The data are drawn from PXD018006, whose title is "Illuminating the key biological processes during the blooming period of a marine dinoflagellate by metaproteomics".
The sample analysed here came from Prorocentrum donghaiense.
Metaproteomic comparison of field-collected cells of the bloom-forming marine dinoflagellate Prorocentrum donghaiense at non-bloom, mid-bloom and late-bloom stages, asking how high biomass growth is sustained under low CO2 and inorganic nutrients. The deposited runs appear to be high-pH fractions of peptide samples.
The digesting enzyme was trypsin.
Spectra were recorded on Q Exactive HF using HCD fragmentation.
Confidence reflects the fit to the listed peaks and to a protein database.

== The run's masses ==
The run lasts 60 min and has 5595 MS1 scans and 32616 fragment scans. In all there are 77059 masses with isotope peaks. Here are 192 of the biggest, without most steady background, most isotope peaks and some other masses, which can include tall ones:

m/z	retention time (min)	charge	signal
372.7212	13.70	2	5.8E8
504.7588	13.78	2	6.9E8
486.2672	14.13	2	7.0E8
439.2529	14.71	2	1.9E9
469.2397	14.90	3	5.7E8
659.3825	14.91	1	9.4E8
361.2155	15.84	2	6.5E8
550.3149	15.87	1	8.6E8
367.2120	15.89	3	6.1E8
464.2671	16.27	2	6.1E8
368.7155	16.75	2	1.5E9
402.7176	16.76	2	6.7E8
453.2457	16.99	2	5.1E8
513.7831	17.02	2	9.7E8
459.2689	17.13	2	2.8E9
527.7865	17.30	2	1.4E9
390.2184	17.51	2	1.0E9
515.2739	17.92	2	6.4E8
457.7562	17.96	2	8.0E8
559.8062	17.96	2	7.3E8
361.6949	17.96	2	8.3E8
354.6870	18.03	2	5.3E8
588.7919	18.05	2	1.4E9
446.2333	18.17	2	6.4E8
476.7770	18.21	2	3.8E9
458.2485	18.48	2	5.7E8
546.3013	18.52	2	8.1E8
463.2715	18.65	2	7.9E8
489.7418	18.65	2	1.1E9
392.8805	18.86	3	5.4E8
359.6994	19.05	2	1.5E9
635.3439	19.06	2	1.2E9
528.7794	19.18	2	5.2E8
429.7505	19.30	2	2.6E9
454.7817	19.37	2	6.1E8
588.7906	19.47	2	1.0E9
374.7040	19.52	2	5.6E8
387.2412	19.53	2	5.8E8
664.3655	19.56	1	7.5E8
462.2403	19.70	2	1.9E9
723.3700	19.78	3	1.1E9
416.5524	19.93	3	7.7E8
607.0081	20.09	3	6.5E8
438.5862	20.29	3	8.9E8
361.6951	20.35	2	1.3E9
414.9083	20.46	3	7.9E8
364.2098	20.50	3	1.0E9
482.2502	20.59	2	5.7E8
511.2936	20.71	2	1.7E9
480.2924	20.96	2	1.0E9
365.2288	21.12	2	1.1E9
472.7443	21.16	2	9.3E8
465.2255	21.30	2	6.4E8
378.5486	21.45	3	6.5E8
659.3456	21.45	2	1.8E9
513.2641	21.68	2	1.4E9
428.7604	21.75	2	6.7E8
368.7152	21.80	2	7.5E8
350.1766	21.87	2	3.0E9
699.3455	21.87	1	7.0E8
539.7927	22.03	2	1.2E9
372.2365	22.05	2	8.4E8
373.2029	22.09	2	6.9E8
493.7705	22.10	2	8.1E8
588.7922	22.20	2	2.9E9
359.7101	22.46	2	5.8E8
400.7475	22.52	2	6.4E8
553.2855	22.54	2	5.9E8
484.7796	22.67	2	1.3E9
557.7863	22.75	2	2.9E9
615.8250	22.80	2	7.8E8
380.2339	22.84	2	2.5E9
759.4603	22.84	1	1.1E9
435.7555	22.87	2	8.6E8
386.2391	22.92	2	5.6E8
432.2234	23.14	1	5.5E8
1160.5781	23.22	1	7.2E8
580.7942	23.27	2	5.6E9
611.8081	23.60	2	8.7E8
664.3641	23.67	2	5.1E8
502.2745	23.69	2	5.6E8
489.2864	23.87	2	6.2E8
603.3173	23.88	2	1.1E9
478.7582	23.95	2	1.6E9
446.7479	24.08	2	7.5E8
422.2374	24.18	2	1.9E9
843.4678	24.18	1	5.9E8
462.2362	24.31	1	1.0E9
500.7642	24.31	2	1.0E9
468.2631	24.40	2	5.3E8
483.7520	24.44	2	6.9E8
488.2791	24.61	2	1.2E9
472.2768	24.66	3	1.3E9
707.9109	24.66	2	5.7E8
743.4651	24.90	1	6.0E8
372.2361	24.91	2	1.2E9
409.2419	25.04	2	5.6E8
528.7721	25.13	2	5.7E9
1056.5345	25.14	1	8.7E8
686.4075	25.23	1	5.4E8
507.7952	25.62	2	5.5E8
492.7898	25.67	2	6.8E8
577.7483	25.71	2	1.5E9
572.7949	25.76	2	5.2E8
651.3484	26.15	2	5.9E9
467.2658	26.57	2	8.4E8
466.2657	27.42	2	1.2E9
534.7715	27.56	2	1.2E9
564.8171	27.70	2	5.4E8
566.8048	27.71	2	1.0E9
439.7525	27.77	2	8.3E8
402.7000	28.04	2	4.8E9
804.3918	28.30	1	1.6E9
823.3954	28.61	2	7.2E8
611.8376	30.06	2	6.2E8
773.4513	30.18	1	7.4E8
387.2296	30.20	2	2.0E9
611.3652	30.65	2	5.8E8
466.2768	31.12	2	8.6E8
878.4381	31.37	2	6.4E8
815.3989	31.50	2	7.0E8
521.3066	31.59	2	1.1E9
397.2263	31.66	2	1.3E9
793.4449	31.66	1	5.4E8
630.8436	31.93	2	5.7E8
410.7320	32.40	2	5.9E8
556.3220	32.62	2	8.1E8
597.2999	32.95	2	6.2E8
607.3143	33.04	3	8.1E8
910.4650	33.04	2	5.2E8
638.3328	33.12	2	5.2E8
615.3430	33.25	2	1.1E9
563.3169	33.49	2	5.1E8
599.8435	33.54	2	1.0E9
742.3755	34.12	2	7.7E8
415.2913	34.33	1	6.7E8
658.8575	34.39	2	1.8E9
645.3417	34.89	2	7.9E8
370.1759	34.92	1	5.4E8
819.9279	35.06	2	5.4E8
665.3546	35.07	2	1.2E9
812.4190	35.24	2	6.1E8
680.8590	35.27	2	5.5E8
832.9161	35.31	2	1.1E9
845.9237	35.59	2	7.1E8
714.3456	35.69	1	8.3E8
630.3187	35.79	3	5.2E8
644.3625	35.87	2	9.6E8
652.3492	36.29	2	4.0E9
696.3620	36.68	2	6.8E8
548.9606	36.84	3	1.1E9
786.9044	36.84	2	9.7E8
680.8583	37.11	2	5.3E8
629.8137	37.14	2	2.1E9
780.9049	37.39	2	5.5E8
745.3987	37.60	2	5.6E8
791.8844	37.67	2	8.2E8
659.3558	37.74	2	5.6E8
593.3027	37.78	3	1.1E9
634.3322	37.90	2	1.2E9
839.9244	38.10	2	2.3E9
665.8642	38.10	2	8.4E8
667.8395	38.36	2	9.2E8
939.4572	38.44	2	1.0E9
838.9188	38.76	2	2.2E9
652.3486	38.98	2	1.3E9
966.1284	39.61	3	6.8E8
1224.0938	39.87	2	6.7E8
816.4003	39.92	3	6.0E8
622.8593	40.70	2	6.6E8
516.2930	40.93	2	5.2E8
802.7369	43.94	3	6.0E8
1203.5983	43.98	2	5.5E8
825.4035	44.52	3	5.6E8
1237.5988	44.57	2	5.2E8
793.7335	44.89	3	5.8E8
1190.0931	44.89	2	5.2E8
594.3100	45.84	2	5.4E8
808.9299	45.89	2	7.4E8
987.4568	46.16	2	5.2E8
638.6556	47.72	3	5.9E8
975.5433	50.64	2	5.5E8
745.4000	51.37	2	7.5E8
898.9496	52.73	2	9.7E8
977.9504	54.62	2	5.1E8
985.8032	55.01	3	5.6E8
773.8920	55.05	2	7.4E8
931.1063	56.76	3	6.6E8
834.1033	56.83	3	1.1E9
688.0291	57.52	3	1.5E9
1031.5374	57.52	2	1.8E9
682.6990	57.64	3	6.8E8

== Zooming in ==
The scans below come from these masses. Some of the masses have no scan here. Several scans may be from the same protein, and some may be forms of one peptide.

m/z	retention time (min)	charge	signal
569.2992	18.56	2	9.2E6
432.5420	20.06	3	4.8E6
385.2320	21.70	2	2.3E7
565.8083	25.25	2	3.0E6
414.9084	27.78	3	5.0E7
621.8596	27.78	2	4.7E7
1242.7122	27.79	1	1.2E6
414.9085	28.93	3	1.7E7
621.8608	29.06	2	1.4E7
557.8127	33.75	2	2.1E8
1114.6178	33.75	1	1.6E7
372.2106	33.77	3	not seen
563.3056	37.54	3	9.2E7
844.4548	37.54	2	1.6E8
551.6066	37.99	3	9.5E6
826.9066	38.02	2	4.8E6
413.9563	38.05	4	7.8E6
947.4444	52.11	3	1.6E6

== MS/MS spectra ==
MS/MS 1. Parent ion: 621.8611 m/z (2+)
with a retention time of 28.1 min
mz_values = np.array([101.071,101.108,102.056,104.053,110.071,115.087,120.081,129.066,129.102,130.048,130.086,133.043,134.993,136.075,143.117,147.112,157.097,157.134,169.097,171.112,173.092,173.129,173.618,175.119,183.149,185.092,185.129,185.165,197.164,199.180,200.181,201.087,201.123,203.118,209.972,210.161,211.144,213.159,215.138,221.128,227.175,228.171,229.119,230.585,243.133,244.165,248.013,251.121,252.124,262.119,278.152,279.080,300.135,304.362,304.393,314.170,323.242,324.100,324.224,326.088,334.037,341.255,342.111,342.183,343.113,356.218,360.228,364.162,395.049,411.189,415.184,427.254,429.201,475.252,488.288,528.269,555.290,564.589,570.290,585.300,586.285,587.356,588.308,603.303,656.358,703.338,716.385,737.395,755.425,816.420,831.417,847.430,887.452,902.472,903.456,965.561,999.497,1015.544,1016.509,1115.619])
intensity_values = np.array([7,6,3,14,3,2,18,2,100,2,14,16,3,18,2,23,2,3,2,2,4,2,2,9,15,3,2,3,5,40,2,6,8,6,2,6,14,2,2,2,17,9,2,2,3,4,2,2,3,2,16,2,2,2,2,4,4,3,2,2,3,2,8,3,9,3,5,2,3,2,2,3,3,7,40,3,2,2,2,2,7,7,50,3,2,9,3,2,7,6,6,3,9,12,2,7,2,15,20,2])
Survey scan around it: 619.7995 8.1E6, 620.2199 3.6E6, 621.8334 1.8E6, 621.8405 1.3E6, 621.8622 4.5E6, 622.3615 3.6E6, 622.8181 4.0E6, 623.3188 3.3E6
Explained peaks: y1-H2O = 129.102, y4 = 488.288, y1 = 147.112, y2 = 278.152, y9 = 1015.544, Imm-M = 104.053, b2-NH3 = 211.144, y1-NH3 = 130.086, b2 = 228.171, y5 = 587.356, b7 = 755.425, b9 = 965.561, y7 = 831.417, a1 = 101.108, b2-H2O = 210.161, b3-H2O = 323.242, internal LAE = 314.170, Imm-E = 102.056, internal PLM = 342.183, b3 = 341.255, b6 = 656.358, b3-NH3 = 324.224, internal AEDV = 415.184
Leading candidate: KVLAEDVPLMK
How sure: confident
Other candidates: none found
From: Thioredoxin domain-containing protein (PCOR1329_LOCUS60672, A0ABN9VS78, Prorocentrum cordatum)

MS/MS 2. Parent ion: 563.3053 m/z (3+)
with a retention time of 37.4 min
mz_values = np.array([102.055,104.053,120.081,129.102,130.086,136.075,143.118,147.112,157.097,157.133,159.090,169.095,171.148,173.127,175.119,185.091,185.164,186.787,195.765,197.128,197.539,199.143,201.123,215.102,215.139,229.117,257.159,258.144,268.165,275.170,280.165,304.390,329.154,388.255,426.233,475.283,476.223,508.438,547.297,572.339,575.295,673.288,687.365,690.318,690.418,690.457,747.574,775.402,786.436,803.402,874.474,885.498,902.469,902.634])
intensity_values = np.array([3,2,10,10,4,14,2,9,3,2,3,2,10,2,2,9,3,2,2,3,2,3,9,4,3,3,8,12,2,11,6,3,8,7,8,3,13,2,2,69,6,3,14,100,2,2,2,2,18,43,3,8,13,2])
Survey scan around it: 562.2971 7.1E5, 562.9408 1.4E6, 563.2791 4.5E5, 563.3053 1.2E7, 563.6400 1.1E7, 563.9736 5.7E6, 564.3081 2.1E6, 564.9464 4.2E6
Explained peaks: b6 = 690.318, y5 = 572.339, b7 = 803.402, y7 = 786.436, y6 = 687.365, b4 = 476.223, b8 = 902.469, y2-NH3 = 258.144, y2 = 275.170, y1-H2O = 129.102, Imm-F = 120.081, internal VV-CO = 171.148, internal SI = 201.123, y1 = 147.112, internal PS = 185.091, y2-H2O = 257.159, b3 = 329.154, internal PSIQ = 426.233, y8 = 885.498, y3 = 388.255, b5 = 575.295, internal VD = 215.102, y1-NH3 = 130.086, b6-NH3 = 673.288, y4 = 475.283, a8 = 874.474, internal VV = 199.143, internal PS-CO = 157.097, internal DI = 229.117, internal SI-CO = 173.127, a7 = 775.402, a5 = 547.297
Leading candidate: RGDFVDIVVDPSIQK
How sure: confident
Other candidates: none found
From: Ribosomal protein L21 (PCOR1329_LOCUS34078, A0ABN9SZZ1, Prorocentrum cordatum)

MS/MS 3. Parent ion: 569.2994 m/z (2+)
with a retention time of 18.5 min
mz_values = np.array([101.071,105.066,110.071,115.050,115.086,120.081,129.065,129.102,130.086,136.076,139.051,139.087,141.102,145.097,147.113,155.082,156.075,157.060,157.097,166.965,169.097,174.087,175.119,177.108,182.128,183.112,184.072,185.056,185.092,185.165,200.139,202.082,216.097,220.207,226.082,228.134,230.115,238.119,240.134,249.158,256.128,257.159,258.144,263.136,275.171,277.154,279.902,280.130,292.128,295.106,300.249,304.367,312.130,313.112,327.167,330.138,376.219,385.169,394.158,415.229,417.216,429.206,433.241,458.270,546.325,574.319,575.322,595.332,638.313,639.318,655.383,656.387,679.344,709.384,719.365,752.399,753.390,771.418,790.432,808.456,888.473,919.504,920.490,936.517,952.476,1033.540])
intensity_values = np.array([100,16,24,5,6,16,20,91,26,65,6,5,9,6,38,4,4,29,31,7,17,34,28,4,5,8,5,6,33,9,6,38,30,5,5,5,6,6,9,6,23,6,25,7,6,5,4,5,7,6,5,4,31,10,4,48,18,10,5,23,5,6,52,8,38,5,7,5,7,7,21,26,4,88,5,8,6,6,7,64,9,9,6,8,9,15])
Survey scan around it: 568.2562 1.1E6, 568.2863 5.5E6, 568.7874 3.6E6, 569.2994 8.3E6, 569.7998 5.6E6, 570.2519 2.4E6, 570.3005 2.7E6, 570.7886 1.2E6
Explained peaks: Imm-Q = 101.071, y1-H2O = 129.102, y6 = 709.384, Imm-Y = 136.076, y7 = 808.456, y4 = 433.241, b3 = 330.138, y1 = 147.113, y5 = 546.325, b2 = 202.082, a2 = 174.087, b3-H2O = 312.130, internal SQ = 216.097, y1-NH3 = 130.086, y2-NH3 = 258.144, y4-H2O = 415.229, y3 = 376.219, b3-NH3 = 313.112, y8 = 936.517, internal VY = 263.136, y2 = 275.171, b2-NH3 = 185.056, internal YL-CO = 249.158, y2-H2O = 257.159, internal QV-CO = 200.139, internal TQ = 230.115, b4 = 429.206, b2-H2O = 184.072, internal YL = 277.154, internal QV = 228.134
Leading candidate: NSQVYLGTQK
How sure: confident
Other candidates: none found
From: Acetyl-CoA carboxylase (PCOR1329_LOCUS80210, A0ABN9XVH8, Prorocentrum cordatum)

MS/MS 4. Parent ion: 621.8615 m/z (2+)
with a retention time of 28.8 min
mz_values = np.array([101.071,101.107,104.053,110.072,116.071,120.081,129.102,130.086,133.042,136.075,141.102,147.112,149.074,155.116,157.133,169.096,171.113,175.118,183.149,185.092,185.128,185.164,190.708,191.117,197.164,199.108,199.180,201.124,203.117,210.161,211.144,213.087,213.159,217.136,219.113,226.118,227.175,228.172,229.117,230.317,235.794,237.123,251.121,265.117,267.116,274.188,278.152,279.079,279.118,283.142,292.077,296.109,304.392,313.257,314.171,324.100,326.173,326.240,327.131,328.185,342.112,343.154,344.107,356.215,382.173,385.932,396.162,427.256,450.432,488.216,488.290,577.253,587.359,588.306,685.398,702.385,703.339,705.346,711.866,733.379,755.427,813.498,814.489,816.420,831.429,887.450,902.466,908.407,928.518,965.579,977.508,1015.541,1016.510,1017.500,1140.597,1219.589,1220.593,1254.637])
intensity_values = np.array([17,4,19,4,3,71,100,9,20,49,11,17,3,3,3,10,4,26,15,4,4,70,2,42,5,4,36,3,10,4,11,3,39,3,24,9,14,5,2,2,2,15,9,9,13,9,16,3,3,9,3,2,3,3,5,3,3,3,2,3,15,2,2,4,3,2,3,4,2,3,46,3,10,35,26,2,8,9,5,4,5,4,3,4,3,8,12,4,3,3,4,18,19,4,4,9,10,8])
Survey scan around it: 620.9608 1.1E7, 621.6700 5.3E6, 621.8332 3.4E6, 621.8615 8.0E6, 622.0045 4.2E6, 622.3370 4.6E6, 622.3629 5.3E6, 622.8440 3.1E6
The same precursor as scan 1. Shared peaks include that scan's b7, b9, y1, y2, y4, y5, y7 and y9.
Explained peaks: y1-H2O = 129.102, y4 = 488.290, Imm-M = 104.053, y9 = 1015.541, y1 = 147.112, y2 = 278.152, y8 = 902.466, b2-NH3 = 211.144, y5 = 587.359, y1-NH3 = 130.086, b2 = 228.172, b7 = 755.427, b2-H2O = 210.161, a1 = 101.107, a3 = 313.257, b9 = 965.579, y7 = 831.429, y6 = 702.385
Leading candidate: KVLAEDVPLMK
How sure: confident
Other candidates: none found
From: Thioredoxin domain-containing protein (PCOR1329_LOCUS60672, A0ABN9VS78, Prorocentrum cordatum)

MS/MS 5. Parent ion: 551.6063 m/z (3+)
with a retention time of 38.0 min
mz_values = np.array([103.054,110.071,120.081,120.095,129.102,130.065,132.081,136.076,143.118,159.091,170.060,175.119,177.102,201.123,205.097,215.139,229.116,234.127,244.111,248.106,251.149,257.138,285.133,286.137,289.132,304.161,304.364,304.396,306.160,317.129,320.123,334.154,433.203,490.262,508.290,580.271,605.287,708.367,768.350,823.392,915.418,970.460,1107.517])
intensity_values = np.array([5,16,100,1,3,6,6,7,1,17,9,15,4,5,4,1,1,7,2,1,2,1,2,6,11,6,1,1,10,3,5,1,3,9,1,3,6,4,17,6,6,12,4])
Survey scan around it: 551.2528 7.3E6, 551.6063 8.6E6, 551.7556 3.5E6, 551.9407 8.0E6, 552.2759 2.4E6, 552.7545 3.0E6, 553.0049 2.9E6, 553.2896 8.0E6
Explained peaks: Imm-F = 120.081, Imm-H = 110.071, y1 = 175.119, y7 = 970.460, y6 = 823.392, internal GDL = 286.137, y2 = 304.161, b3 = 320.123, internal DL-CO = 201.123, a2 = 177.102, y8 = 1107.517, b2 = 205.097, y5 = 708.367, b4 = 433.203, y4 = 580.271, internal LH = 251.149, internal HF = 285.133, internal DL = 229.116, internal HF-CO = 257.138
Leading candidate: FGDLLHFDKFEER
How sure: confident
Other candidates: none found
From: Adenylosuccinate synthetase (PCOR1329_LOCUS75321, A0ABN9XFA3, Prorocentrum cordatum)

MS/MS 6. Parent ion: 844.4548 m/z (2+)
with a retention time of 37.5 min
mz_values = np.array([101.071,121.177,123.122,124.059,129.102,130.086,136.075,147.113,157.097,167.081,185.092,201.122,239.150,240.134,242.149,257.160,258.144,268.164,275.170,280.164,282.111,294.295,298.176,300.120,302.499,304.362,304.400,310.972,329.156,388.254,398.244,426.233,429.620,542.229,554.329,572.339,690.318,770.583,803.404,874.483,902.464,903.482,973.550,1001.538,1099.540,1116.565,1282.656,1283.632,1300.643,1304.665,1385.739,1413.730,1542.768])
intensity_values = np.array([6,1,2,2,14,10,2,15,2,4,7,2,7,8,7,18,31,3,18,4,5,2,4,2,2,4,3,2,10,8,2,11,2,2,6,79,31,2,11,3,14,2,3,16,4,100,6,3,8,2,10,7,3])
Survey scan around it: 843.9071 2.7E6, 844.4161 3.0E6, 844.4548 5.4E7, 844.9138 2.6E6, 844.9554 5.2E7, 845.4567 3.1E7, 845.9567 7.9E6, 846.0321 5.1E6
Same neutral mass as scan 2, in a different charge state and at about the same time. Shared peaks include that scan's b3, b6, b7, b8, y1, y2, y3 and y5.
Explained peaks: b10 = 1116.565, y5 = 572.339, y2-NH3 = 258.144, b6 = 690.318, y2 = 275.170, y2-H2O = 257.160, b9 = 1001.538, y1 = 147.113, y1-H2O = 129.102, b8 = 902.464, internal PSIQ = 426.233, b7 = 803.404, b3 = 329.156, y1-NH3 = 130.086, a13 = 1385.739, y3 = 388.254, b12 = 1300.643, internal PS = 185.092, b13 = 1413.730, internal IQ = 242.149, y5-H2O = 554.329, Imm-Q = 101.071, internal PSI = 298.176, b10-NH3 = 1099.540, internal PSI-H2O = 280.164, internal PS-H2O = 167.081, b12-NH3 = 1283.632, internal PS-CO = 157.097, internal SI = 201.122, internal DPS = 300.120
Leading candidate: RGDFVDIVVDPSIQK
How sure: confident
Other candidates: none found
From: Ribosomal protein L21 (PCOR1329_LOCUS34078, A0ABN9SZZ1, Prorocentrum cordatum)

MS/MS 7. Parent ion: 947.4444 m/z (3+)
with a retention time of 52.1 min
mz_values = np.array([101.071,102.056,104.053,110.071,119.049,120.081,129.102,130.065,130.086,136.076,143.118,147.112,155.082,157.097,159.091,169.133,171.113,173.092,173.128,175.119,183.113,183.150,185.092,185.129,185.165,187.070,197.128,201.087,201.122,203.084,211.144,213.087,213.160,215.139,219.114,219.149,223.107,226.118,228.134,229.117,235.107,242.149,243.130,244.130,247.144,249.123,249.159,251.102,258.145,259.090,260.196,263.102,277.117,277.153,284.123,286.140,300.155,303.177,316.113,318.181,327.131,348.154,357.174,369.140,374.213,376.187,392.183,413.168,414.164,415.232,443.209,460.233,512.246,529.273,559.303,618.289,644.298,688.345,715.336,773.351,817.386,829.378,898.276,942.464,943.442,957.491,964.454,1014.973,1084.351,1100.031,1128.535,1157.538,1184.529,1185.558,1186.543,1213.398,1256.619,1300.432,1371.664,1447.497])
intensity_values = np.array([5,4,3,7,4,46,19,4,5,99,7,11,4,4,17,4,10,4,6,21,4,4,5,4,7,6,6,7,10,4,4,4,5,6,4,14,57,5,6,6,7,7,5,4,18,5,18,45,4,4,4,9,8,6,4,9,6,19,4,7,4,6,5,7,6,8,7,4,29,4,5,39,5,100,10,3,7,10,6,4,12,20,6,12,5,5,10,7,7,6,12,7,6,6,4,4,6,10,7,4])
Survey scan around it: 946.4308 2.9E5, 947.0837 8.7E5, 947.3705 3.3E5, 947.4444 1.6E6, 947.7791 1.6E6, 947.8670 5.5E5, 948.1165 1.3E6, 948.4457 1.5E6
Explained peaks: y4 = 529.273, Imm-Y = 136.076, a2 = 223.107, b2 = 251.102, b3 = 414.164, y1 = 175.119, y7 = 829.378, y2 = 303.177, internal YI-CO = 249.159, Imm-W = 159.091, y9 = 1128.535, y8 = 942.464, internal ID-CO = 201.122, internal GL = 171.113, internal IDG = 286.140, internal GL-CO = 143.118, y17++ = 1014.973, y11 = 1371.664, internal YID = 392.183, y5 = 644.298, y20++ = 1157.538, y19++ = 1100.031, internal LGE = 300.155, y6 = 715.336, internal ID = 229.117, internal GE = 187.070, internal IN = 228.134, internal YI = 277.153, y4-NH3 = 512.246, Imm-Q = 101.071, internal DP-CO = 185.092, internal GLGE = 357.174, internal GEE = 316.113, internal DP = 213.087, internal EE = 259.090, Imm-E = 102.056, internal ADP = 284.123, internal DK = 244.130, internal YY = 327.131, internal ADPE = 413.168
Leading candidate: SYYIDGLGEEGWVDKWINADPEQR
How sure: confident
Other candidates: none found
From: Uncharacterized protein (PCOR1329_LOCUS21797, A0ABN9RLC5, Prorocentrum cordatum)

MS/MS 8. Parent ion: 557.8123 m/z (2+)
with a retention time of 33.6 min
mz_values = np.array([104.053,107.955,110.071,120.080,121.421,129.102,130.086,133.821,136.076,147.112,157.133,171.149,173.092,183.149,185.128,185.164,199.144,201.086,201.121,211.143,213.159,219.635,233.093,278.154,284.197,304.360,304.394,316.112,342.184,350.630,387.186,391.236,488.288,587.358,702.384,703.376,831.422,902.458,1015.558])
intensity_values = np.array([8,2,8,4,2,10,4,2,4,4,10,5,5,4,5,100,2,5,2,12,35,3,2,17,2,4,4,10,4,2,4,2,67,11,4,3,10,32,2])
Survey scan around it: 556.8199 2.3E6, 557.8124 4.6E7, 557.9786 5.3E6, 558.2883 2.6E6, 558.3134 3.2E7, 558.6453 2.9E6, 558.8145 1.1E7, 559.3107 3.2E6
Against scan 1, this peptide measures about 128.10 Da lighter. Recurring here: that scan's y1, y2, y4, y5, y7 and y9. Moved by the same mass: scan 1's b3 to 213.159 (b2 here).
Explained peaks: a2 = 185.164, y4 = 488.288, b2 = 213.159, y8 = 902.458, y2 = 278.154, internal PL = 211.143, y5 = 587.358, internal AED = 316.112, y1-H2O = 129.102, internal LA-CO = 157.133, y7 = 831.422, Imm-M = 104.053, internal AE-CO = 173.092, internal AE = 201.086, internal LA = 185.128, y1-NH3 = 130.086, y1 = 147.112, y6 = 702.384, internal PL-CO = 183.149, internal PLM = 342.184, y9 = 1015.558, b3 = 284.197, y3 = 391.236
Leading candidate: VLAEDVPLMK
How sure: probable
Other candidates: IVAEDVPLMK - unlikely
More than one sequence is compatible with the scan.
From: Thioredoxin domain-containing protein (PCOR1329_LOCUS60672, A0ABN9VS78, Prorocentrum cordatum)

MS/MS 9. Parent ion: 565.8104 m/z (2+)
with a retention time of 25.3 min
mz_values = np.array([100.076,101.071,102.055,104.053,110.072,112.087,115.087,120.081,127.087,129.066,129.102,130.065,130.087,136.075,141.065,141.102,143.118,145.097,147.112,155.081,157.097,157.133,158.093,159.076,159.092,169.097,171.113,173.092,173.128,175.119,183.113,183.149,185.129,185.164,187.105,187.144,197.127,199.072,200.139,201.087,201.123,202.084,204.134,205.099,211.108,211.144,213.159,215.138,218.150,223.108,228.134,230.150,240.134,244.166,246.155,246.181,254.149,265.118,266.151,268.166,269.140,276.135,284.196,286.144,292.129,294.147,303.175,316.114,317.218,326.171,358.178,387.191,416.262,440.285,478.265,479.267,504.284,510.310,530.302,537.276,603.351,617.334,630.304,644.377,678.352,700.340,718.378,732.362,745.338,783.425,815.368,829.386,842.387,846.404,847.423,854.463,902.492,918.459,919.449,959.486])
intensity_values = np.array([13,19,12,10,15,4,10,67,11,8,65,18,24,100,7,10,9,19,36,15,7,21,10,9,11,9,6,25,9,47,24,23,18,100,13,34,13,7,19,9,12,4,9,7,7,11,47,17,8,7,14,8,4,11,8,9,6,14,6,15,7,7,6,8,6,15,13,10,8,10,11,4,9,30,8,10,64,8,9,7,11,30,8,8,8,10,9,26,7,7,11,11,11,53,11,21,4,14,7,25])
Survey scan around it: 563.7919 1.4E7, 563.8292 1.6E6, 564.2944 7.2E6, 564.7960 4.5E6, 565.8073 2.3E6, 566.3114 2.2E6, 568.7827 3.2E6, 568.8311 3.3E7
Relative to scan 8, this peptide measures about 16.00 Da heavier. The peaks in common include that scan's b2, b3 and y1. Moved by the same mass: scan 8's y2 to 294.147, y4 to 504.284, y5 to 603.351, y6 to 718.378, y7 to 847.423.
Explained peaks: a2 = 185.164, y1-H2O = 129.102, y4 = 504.284, b2 = 213.159, y1 = 147.112, y4-CH4SO = 440.285, y1-NH3 = 130.087, y8-CH4SO = 854.463, y2 = 294.147, y8 = 918.459, Imm-E = 102.055, internal PLM(+15.99) = 358.178, y7 = 847.423, y5 = 603.351, Imm-M = 104.053, internal AED = 316.114, y6 = 718.378, y2-CH4SO = 230.150, y2-H2O = 276.135, y7-CH4SO = 783.425, b3 = 284.196
Leading candidate: VLAEDVPLM(+15.99)K
How sure: probable
Other candidates: IVAEDVPLM(+15.99)K - unlikely
More than one sequence is compatible with the scan.
From: Thioredoxin domain-containing protein (PCOR1329_LOCUS60672, A0ABN9VS78, Prorocentrum cordatum)

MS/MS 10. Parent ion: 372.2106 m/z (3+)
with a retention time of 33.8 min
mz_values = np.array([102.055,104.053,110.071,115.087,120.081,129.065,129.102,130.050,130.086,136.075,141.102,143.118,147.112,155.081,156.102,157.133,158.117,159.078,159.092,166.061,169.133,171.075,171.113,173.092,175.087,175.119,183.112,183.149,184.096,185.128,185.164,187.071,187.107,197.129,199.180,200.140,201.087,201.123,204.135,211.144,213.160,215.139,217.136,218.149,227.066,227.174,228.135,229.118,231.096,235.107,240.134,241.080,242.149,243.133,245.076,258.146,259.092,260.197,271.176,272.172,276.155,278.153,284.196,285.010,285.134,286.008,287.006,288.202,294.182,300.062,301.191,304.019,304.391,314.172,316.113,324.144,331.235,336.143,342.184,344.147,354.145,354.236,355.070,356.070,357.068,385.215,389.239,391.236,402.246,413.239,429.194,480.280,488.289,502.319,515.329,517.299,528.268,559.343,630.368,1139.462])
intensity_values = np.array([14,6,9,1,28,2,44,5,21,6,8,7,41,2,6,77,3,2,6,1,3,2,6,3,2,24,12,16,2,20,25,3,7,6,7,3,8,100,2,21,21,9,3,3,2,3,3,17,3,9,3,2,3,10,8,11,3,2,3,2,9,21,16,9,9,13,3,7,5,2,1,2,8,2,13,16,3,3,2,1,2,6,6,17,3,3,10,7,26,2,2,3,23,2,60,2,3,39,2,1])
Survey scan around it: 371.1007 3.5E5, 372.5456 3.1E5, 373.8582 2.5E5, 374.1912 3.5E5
Same neutral mass as scan 8, at another charge and at about the same time. Recurring here: scan 8's b2, b3, y1, y2, y3 and y4.
Explained peaks: y1-H2O = 129.102, y1 = 147.112, a2 = 185.164, y4 = 488.289, y2 = 278.153, y1-NH3 = 130.086, b2 = 213.160, b3 = 284.196, Imm-E = 102.055, y3 = 391.236, Imm-M = 104.053, y5++ = 294.182, b5 = 528.268, b4 = 413.239
Leading candidate: VLAEDVPLMK
How sure: likely
Other candidates: IVAEDVPLMK - unlikely
More than one sequence is compatible with the scan.
From: Thioredoxin domain-containing protein (PCOR1329_LOCUS60672, A0ABN9VS78, Prorocentrum cordatum), if the peptide is right

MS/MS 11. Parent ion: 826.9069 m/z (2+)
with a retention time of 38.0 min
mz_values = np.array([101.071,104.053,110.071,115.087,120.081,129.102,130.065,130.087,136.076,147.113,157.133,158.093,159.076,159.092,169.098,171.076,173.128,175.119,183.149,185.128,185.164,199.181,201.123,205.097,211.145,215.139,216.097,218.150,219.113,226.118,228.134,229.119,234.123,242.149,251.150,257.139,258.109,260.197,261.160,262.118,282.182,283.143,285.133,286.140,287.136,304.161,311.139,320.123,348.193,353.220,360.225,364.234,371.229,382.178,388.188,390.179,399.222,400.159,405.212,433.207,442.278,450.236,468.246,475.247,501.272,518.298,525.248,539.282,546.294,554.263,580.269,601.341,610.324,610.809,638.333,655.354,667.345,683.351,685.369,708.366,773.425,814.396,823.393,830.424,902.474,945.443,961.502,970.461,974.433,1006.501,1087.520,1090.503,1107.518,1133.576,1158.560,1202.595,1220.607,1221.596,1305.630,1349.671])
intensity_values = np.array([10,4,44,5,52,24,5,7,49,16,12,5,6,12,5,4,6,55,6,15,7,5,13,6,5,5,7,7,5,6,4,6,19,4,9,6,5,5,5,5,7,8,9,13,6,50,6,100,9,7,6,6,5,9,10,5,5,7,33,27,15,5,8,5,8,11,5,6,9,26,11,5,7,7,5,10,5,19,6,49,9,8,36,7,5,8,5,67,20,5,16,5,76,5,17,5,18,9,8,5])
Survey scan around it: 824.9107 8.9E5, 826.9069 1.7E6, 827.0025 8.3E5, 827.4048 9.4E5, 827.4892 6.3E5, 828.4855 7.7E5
The same neutral mass as scan 5, at another charge and at about the same time. Recurring here: that scan's b4, y1, y2, y4, y5, y6, y7 and y8.
Explained peaks: b3 = 320.123, y8 = 1107.518, y7 = 970.461, y1 = 175.119, Imm-F = 120.081, y2 = 304.161, y5 = 708.366, Imm-H = 110.071, y6 = 823.393, a4 = 405.212, b4 = 433.207, y8++ = 554.263, b6 = 683.351, b10 = 1220.607, internal DL-CO = 201.123, internal GDL = 286.140, a5 = 518.298, y4 = 580.269, a6 = 655.354, b5 = 546.294, internal HF = 285.133, internal LH = 251.150, b8 = 945.443, b7 = 830.424, b10++ = 610.809, internal HFD = 400.159, internal HF-CO = 257.139, b2 = 205.097, y2-NH3 = 287.136, internal DL = 229.119, internal LLH = 364.234, internal GDLL = 399.222, y10++ = 667.345, y8-NH3 = 1090.503, y1-NH3 = 158.093, b10-H2O = 1202.595
Leading candidate: FGDLLHFDKFEER
How sure: confident
Other candidates: none found
From: Adenylosuccinate synthetase (PCOR1329_LOCUS75321, A0ABN9XFA3, Prorocentrum cordatum)

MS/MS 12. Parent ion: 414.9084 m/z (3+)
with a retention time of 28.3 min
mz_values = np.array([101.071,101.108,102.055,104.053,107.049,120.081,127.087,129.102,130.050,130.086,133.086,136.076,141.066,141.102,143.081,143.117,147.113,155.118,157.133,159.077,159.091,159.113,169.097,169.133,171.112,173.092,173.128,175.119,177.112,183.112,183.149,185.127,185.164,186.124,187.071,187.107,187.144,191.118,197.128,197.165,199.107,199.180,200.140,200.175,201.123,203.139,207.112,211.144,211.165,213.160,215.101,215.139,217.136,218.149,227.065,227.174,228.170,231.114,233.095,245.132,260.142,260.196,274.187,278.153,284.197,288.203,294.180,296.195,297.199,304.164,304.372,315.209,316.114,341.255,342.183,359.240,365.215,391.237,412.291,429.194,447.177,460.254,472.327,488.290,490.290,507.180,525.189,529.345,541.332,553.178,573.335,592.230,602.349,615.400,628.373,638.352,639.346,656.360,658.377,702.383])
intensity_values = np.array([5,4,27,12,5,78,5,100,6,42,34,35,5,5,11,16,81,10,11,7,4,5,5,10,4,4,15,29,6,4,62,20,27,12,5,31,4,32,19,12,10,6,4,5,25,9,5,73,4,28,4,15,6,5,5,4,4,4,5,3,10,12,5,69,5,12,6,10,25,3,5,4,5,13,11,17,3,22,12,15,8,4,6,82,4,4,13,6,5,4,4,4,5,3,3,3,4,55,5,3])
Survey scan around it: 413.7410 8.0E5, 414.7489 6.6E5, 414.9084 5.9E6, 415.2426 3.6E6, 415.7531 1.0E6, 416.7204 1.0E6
Same neutral mass as scan 1, at another charge and at about the same time. Shared peaks include that scan's b2, b3, b6, y1, y2 and y4.
Explained peaks: y1-H2O = 129.102, y4 = 488.290, y1 = 147.113, b2-NH3 = 211.144, y2 = 278.153, b6 = 656.360, y1-NH3 = 130.086, Imm-E = 102.055, y3 = 391.237, internal LAED = 429.194, b3 = 341.255, b4 = 412.291, Imm-M = 104.053, internal PLM = 342.183, y2-H2O = 260.142, y5++ = 294.180, internal AED = 316.114, a2 = 200.175, internal VLA = 284.197, b5 = 541.332, a1 = 101.108, b2 = 228.170, b6-H2O = 638.352, y6 = 702.383
Leading candidate: KVLAEDVPLMK
How sure: confident
Other candidates: none found
From: Thioredoxin domain-containing protein (PCOR1329_LOCUS60672, A0ABN9VS78, Prorocentrum cordatum)

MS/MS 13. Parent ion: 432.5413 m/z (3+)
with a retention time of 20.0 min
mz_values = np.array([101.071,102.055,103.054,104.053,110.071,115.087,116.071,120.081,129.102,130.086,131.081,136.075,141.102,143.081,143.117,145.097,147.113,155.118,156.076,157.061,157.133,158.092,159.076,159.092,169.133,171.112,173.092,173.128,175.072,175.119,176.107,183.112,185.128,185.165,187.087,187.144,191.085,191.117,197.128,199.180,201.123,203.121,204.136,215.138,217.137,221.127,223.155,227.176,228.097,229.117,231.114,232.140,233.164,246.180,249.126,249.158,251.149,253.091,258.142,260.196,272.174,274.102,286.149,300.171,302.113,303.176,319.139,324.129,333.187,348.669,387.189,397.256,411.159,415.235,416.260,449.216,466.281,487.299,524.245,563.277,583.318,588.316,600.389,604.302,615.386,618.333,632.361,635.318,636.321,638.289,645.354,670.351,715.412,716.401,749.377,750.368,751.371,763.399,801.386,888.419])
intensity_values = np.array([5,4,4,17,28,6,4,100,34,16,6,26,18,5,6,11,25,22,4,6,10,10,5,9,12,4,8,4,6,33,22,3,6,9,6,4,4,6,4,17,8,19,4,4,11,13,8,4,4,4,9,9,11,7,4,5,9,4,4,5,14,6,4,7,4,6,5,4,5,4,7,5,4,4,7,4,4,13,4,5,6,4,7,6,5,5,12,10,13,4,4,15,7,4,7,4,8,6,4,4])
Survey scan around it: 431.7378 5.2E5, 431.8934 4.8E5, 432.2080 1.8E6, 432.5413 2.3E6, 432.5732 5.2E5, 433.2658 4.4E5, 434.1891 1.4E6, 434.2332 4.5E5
Explained peaks: Imm-F = 120.081, y1-H2O = 129.102, Imm-H = 110.071, y1 = 147.113, Imm-M = 104.053, y1-NH3 = 130.086, y6 = 670.351, a2 = 221.127, b2-H2O = 231.114, internal SGE = 274.102, y5 = 583.318, y2 = 260.196, y3 = 397.256, internal SGEH = 411.159, y7 = 801.386, b2 = 249.126, y8 = 888.419, Imm-E = 102.055, internal GEH = 324.129
Leading candidate: FTASSMSGEHLK isolated at M+1
How sure: probable
Other candidates: none found
From: Acetyl-CoA carboxylase (PCOR1329_LOCUS80210, A0ABN9XVH8, Prorocentrum cordatum)

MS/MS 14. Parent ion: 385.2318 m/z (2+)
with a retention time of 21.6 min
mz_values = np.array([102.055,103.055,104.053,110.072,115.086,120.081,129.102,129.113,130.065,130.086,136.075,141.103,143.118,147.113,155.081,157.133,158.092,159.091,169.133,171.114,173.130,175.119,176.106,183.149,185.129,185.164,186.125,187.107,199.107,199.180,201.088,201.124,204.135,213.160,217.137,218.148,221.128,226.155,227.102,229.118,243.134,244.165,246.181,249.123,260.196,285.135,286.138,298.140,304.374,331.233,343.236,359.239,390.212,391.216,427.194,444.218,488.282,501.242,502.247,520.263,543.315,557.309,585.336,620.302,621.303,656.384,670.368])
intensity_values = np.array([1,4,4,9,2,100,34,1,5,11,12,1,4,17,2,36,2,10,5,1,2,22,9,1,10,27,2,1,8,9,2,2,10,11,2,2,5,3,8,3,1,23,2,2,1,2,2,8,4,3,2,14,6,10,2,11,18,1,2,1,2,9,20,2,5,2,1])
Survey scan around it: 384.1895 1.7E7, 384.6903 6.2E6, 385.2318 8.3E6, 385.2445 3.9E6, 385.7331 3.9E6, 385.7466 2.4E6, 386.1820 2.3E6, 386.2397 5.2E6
Explained peaks: -
Leading candidate: none found

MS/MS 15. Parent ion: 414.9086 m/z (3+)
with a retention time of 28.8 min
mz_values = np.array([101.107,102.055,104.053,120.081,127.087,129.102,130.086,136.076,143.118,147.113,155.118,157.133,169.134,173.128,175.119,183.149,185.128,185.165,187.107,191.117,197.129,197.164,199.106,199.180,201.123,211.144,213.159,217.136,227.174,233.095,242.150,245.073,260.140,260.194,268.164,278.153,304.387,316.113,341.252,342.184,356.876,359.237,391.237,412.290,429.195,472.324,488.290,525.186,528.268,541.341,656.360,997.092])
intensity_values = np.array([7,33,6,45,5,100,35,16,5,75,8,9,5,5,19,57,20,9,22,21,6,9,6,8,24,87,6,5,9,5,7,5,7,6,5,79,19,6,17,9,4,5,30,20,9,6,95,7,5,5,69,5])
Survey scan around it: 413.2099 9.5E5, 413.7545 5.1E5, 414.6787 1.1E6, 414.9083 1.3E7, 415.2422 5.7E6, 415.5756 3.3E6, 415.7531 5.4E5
The same precursor as scan 12. Recurring here: scan 12's b3, b4, b6, y1, y2, y3 and y4.
Explained peaks: y1-H2O = 129.102, y4 = 488.290, b2-NH3 = 211.144, y2 = 278.153, y1 = 147.113, b6 = 656.360, y1-NH3 = 130.086, Imm-E = 102.055, y3 = 391.237, b4 = 412.290, internal LA = 185.128, b3 = 341.252, internal LAED = 429.195, internal PLM = 342.184, internal LA-CO = 157.133, internal VL-CO = 185.165, a1 = 101.107, y2-H2O = 260.140, internal VL = 213.159, Imm-M = 104.053, internal VP = 197.129, internal AED = 316.113, internal VP-CO = 169.134
Leading candidate: KVLAEDVPLMK
How sure: confident
Other candidates: none found
From: Thioredoxin domain-containing protein (PCOR1329_LOCUS60672, A0ABN9VS78, Prorocentrum cordatum)

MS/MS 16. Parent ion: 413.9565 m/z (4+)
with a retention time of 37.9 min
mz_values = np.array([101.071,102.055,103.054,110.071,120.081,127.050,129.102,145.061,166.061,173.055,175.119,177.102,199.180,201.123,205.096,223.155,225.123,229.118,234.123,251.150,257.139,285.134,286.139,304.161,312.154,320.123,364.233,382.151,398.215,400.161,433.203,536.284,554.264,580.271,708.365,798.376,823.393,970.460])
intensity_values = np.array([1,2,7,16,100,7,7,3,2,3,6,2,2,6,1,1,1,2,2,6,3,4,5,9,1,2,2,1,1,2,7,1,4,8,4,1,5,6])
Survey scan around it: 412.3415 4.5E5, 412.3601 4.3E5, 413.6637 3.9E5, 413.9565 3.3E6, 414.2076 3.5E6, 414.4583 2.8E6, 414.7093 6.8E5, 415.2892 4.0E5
The same neutral mass as scan 5, in a different charge state and at about the same time. Shared peaks include that scan's b3, b4, y1, y2, y4, y5, y6 and y7.
Explained peaks: Imm-F = 120.081, Imm-H = 110.071, y2 = 304.161, y4 = 580.271, b4 = 433.203, y7 = 970.460, internal DL-CO = 201.123, y1 = 175.119, internal LH = 251.150, internal GDL = 286.139, y6 = 823.393, y8++ = 554.264, y5 = 708.365, internal HF = 285.134, internal GD = 173.055, internal HF-CO = 257.139, internal GD-CO = 145.061, Imm-E = 102.055, a2 = 177.102, b3 = 320.123, internal HFD = 400.161, internal DL = 229.118, internal LLH = 364.233, internal LH-CO = 223.155, b2 = 205.096, internal LHF = 398.215
Leading candidate: FGDLLHFDKFEER
How sure: confident
Other candidates: none found
From: Adenylosuccinate synthetase (PCOR1329_LOCUS75321, A0ABN9XFA3, Prorocentrum cordatum)

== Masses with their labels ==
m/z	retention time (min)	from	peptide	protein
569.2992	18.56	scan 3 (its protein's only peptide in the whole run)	NSQVYLGTQK	Acetyl-CoA carboxylase (A0ABN9XVH8) (rests on one peptide)
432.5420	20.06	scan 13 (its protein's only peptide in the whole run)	FTASSMSGEHLK isolated at M+1	Acetyl-CoA carboxylase (A0ABN9XVH8) (rests on one peptide)
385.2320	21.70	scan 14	unknown	-
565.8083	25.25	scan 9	VLAEDVPLM(+15.99)K	Thioredoxin domain-containing protein (A0ABN9VS78)
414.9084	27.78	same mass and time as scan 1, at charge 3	KVLAEDVPLMK	Thioredoxin domain-containing protein (A0ABN9VS78)
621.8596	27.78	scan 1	KVLAEDVPLMK	Thioredoxin domain-containing protein (A0ABN9VS78)
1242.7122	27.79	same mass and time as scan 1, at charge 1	KVLAEDVPLMK	Thioredoxin domain-containing protein (A0ABN9VS78)
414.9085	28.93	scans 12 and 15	KVLAEDVPLMK	Thioredoxin domain-containing protein (A0ABN9VS78)
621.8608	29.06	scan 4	KVLAEDVPLMK	Thioredoxin domain-containing protein (A0ABN9VS78)
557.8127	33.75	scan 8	VLAEDVPLMK	Thioredoxin domain-containing protein (A0ABN9VS78)
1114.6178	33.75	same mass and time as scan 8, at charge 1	VLAEDVPLMK	Thioredoxin domain-containing protein (A0ABN9VS78)
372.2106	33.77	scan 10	VLAEDVPLMK (uncertain)	Thioredoxin domain-containing protein (A0ABN9VS78), if the peptide is right
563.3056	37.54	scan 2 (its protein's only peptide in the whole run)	RGDFVDIVVDPSIQK	Ribosomal protein L21 (A0ABN9SZZ1) (rests on one peptide)
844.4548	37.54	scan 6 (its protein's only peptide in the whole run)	RGDFVDIVVDPSIQK	Ribosomal protein L21 (A0ABN9SZZ1) (rests on one peptide)
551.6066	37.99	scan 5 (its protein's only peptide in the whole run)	FGDLLHFDKFEER	Adenylosuccinate synthetase (A0ABN9XFA3) (rests on one peptide)
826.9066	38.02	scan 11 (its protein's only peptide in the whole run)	FGDLLHFDKFEER	Adenylosuccinate synthetase (A0ABN9XFA3) (rests on one peptide)
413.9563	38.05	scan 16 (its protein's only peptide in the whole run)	FGDLLHFDKFEER	Adenylosuccinate synthetase (A0ABN9XFA3) (rests on one peptide)
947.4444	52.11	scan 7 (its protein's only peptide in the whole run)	SYYIDGLGEEGWVDKWINADPEQR	Uncharacterized protein (A0ABN9RLC5) (rests on one peptide)

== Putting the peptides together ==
- Scans 1, 4, 8, 9, 12 and 15: 2 peptides of Thioredoxin domain-containing protein (PCOR1329_LOCUS60672, A0ABN9VS78, Prorocentrum cordatum). These scans cover residues 478-488 of its 503 residues. Scan 10 may belong here too.
- Scans 3 and 13: 2 peptides of Acetyl-CoA carboxylase (PCOR1329_LOCUS80210, A0ABN9XVH8, Prorocentrum cordatum). These scans cover residues 1268-1277 and 1402-1413 of its 1628 residues.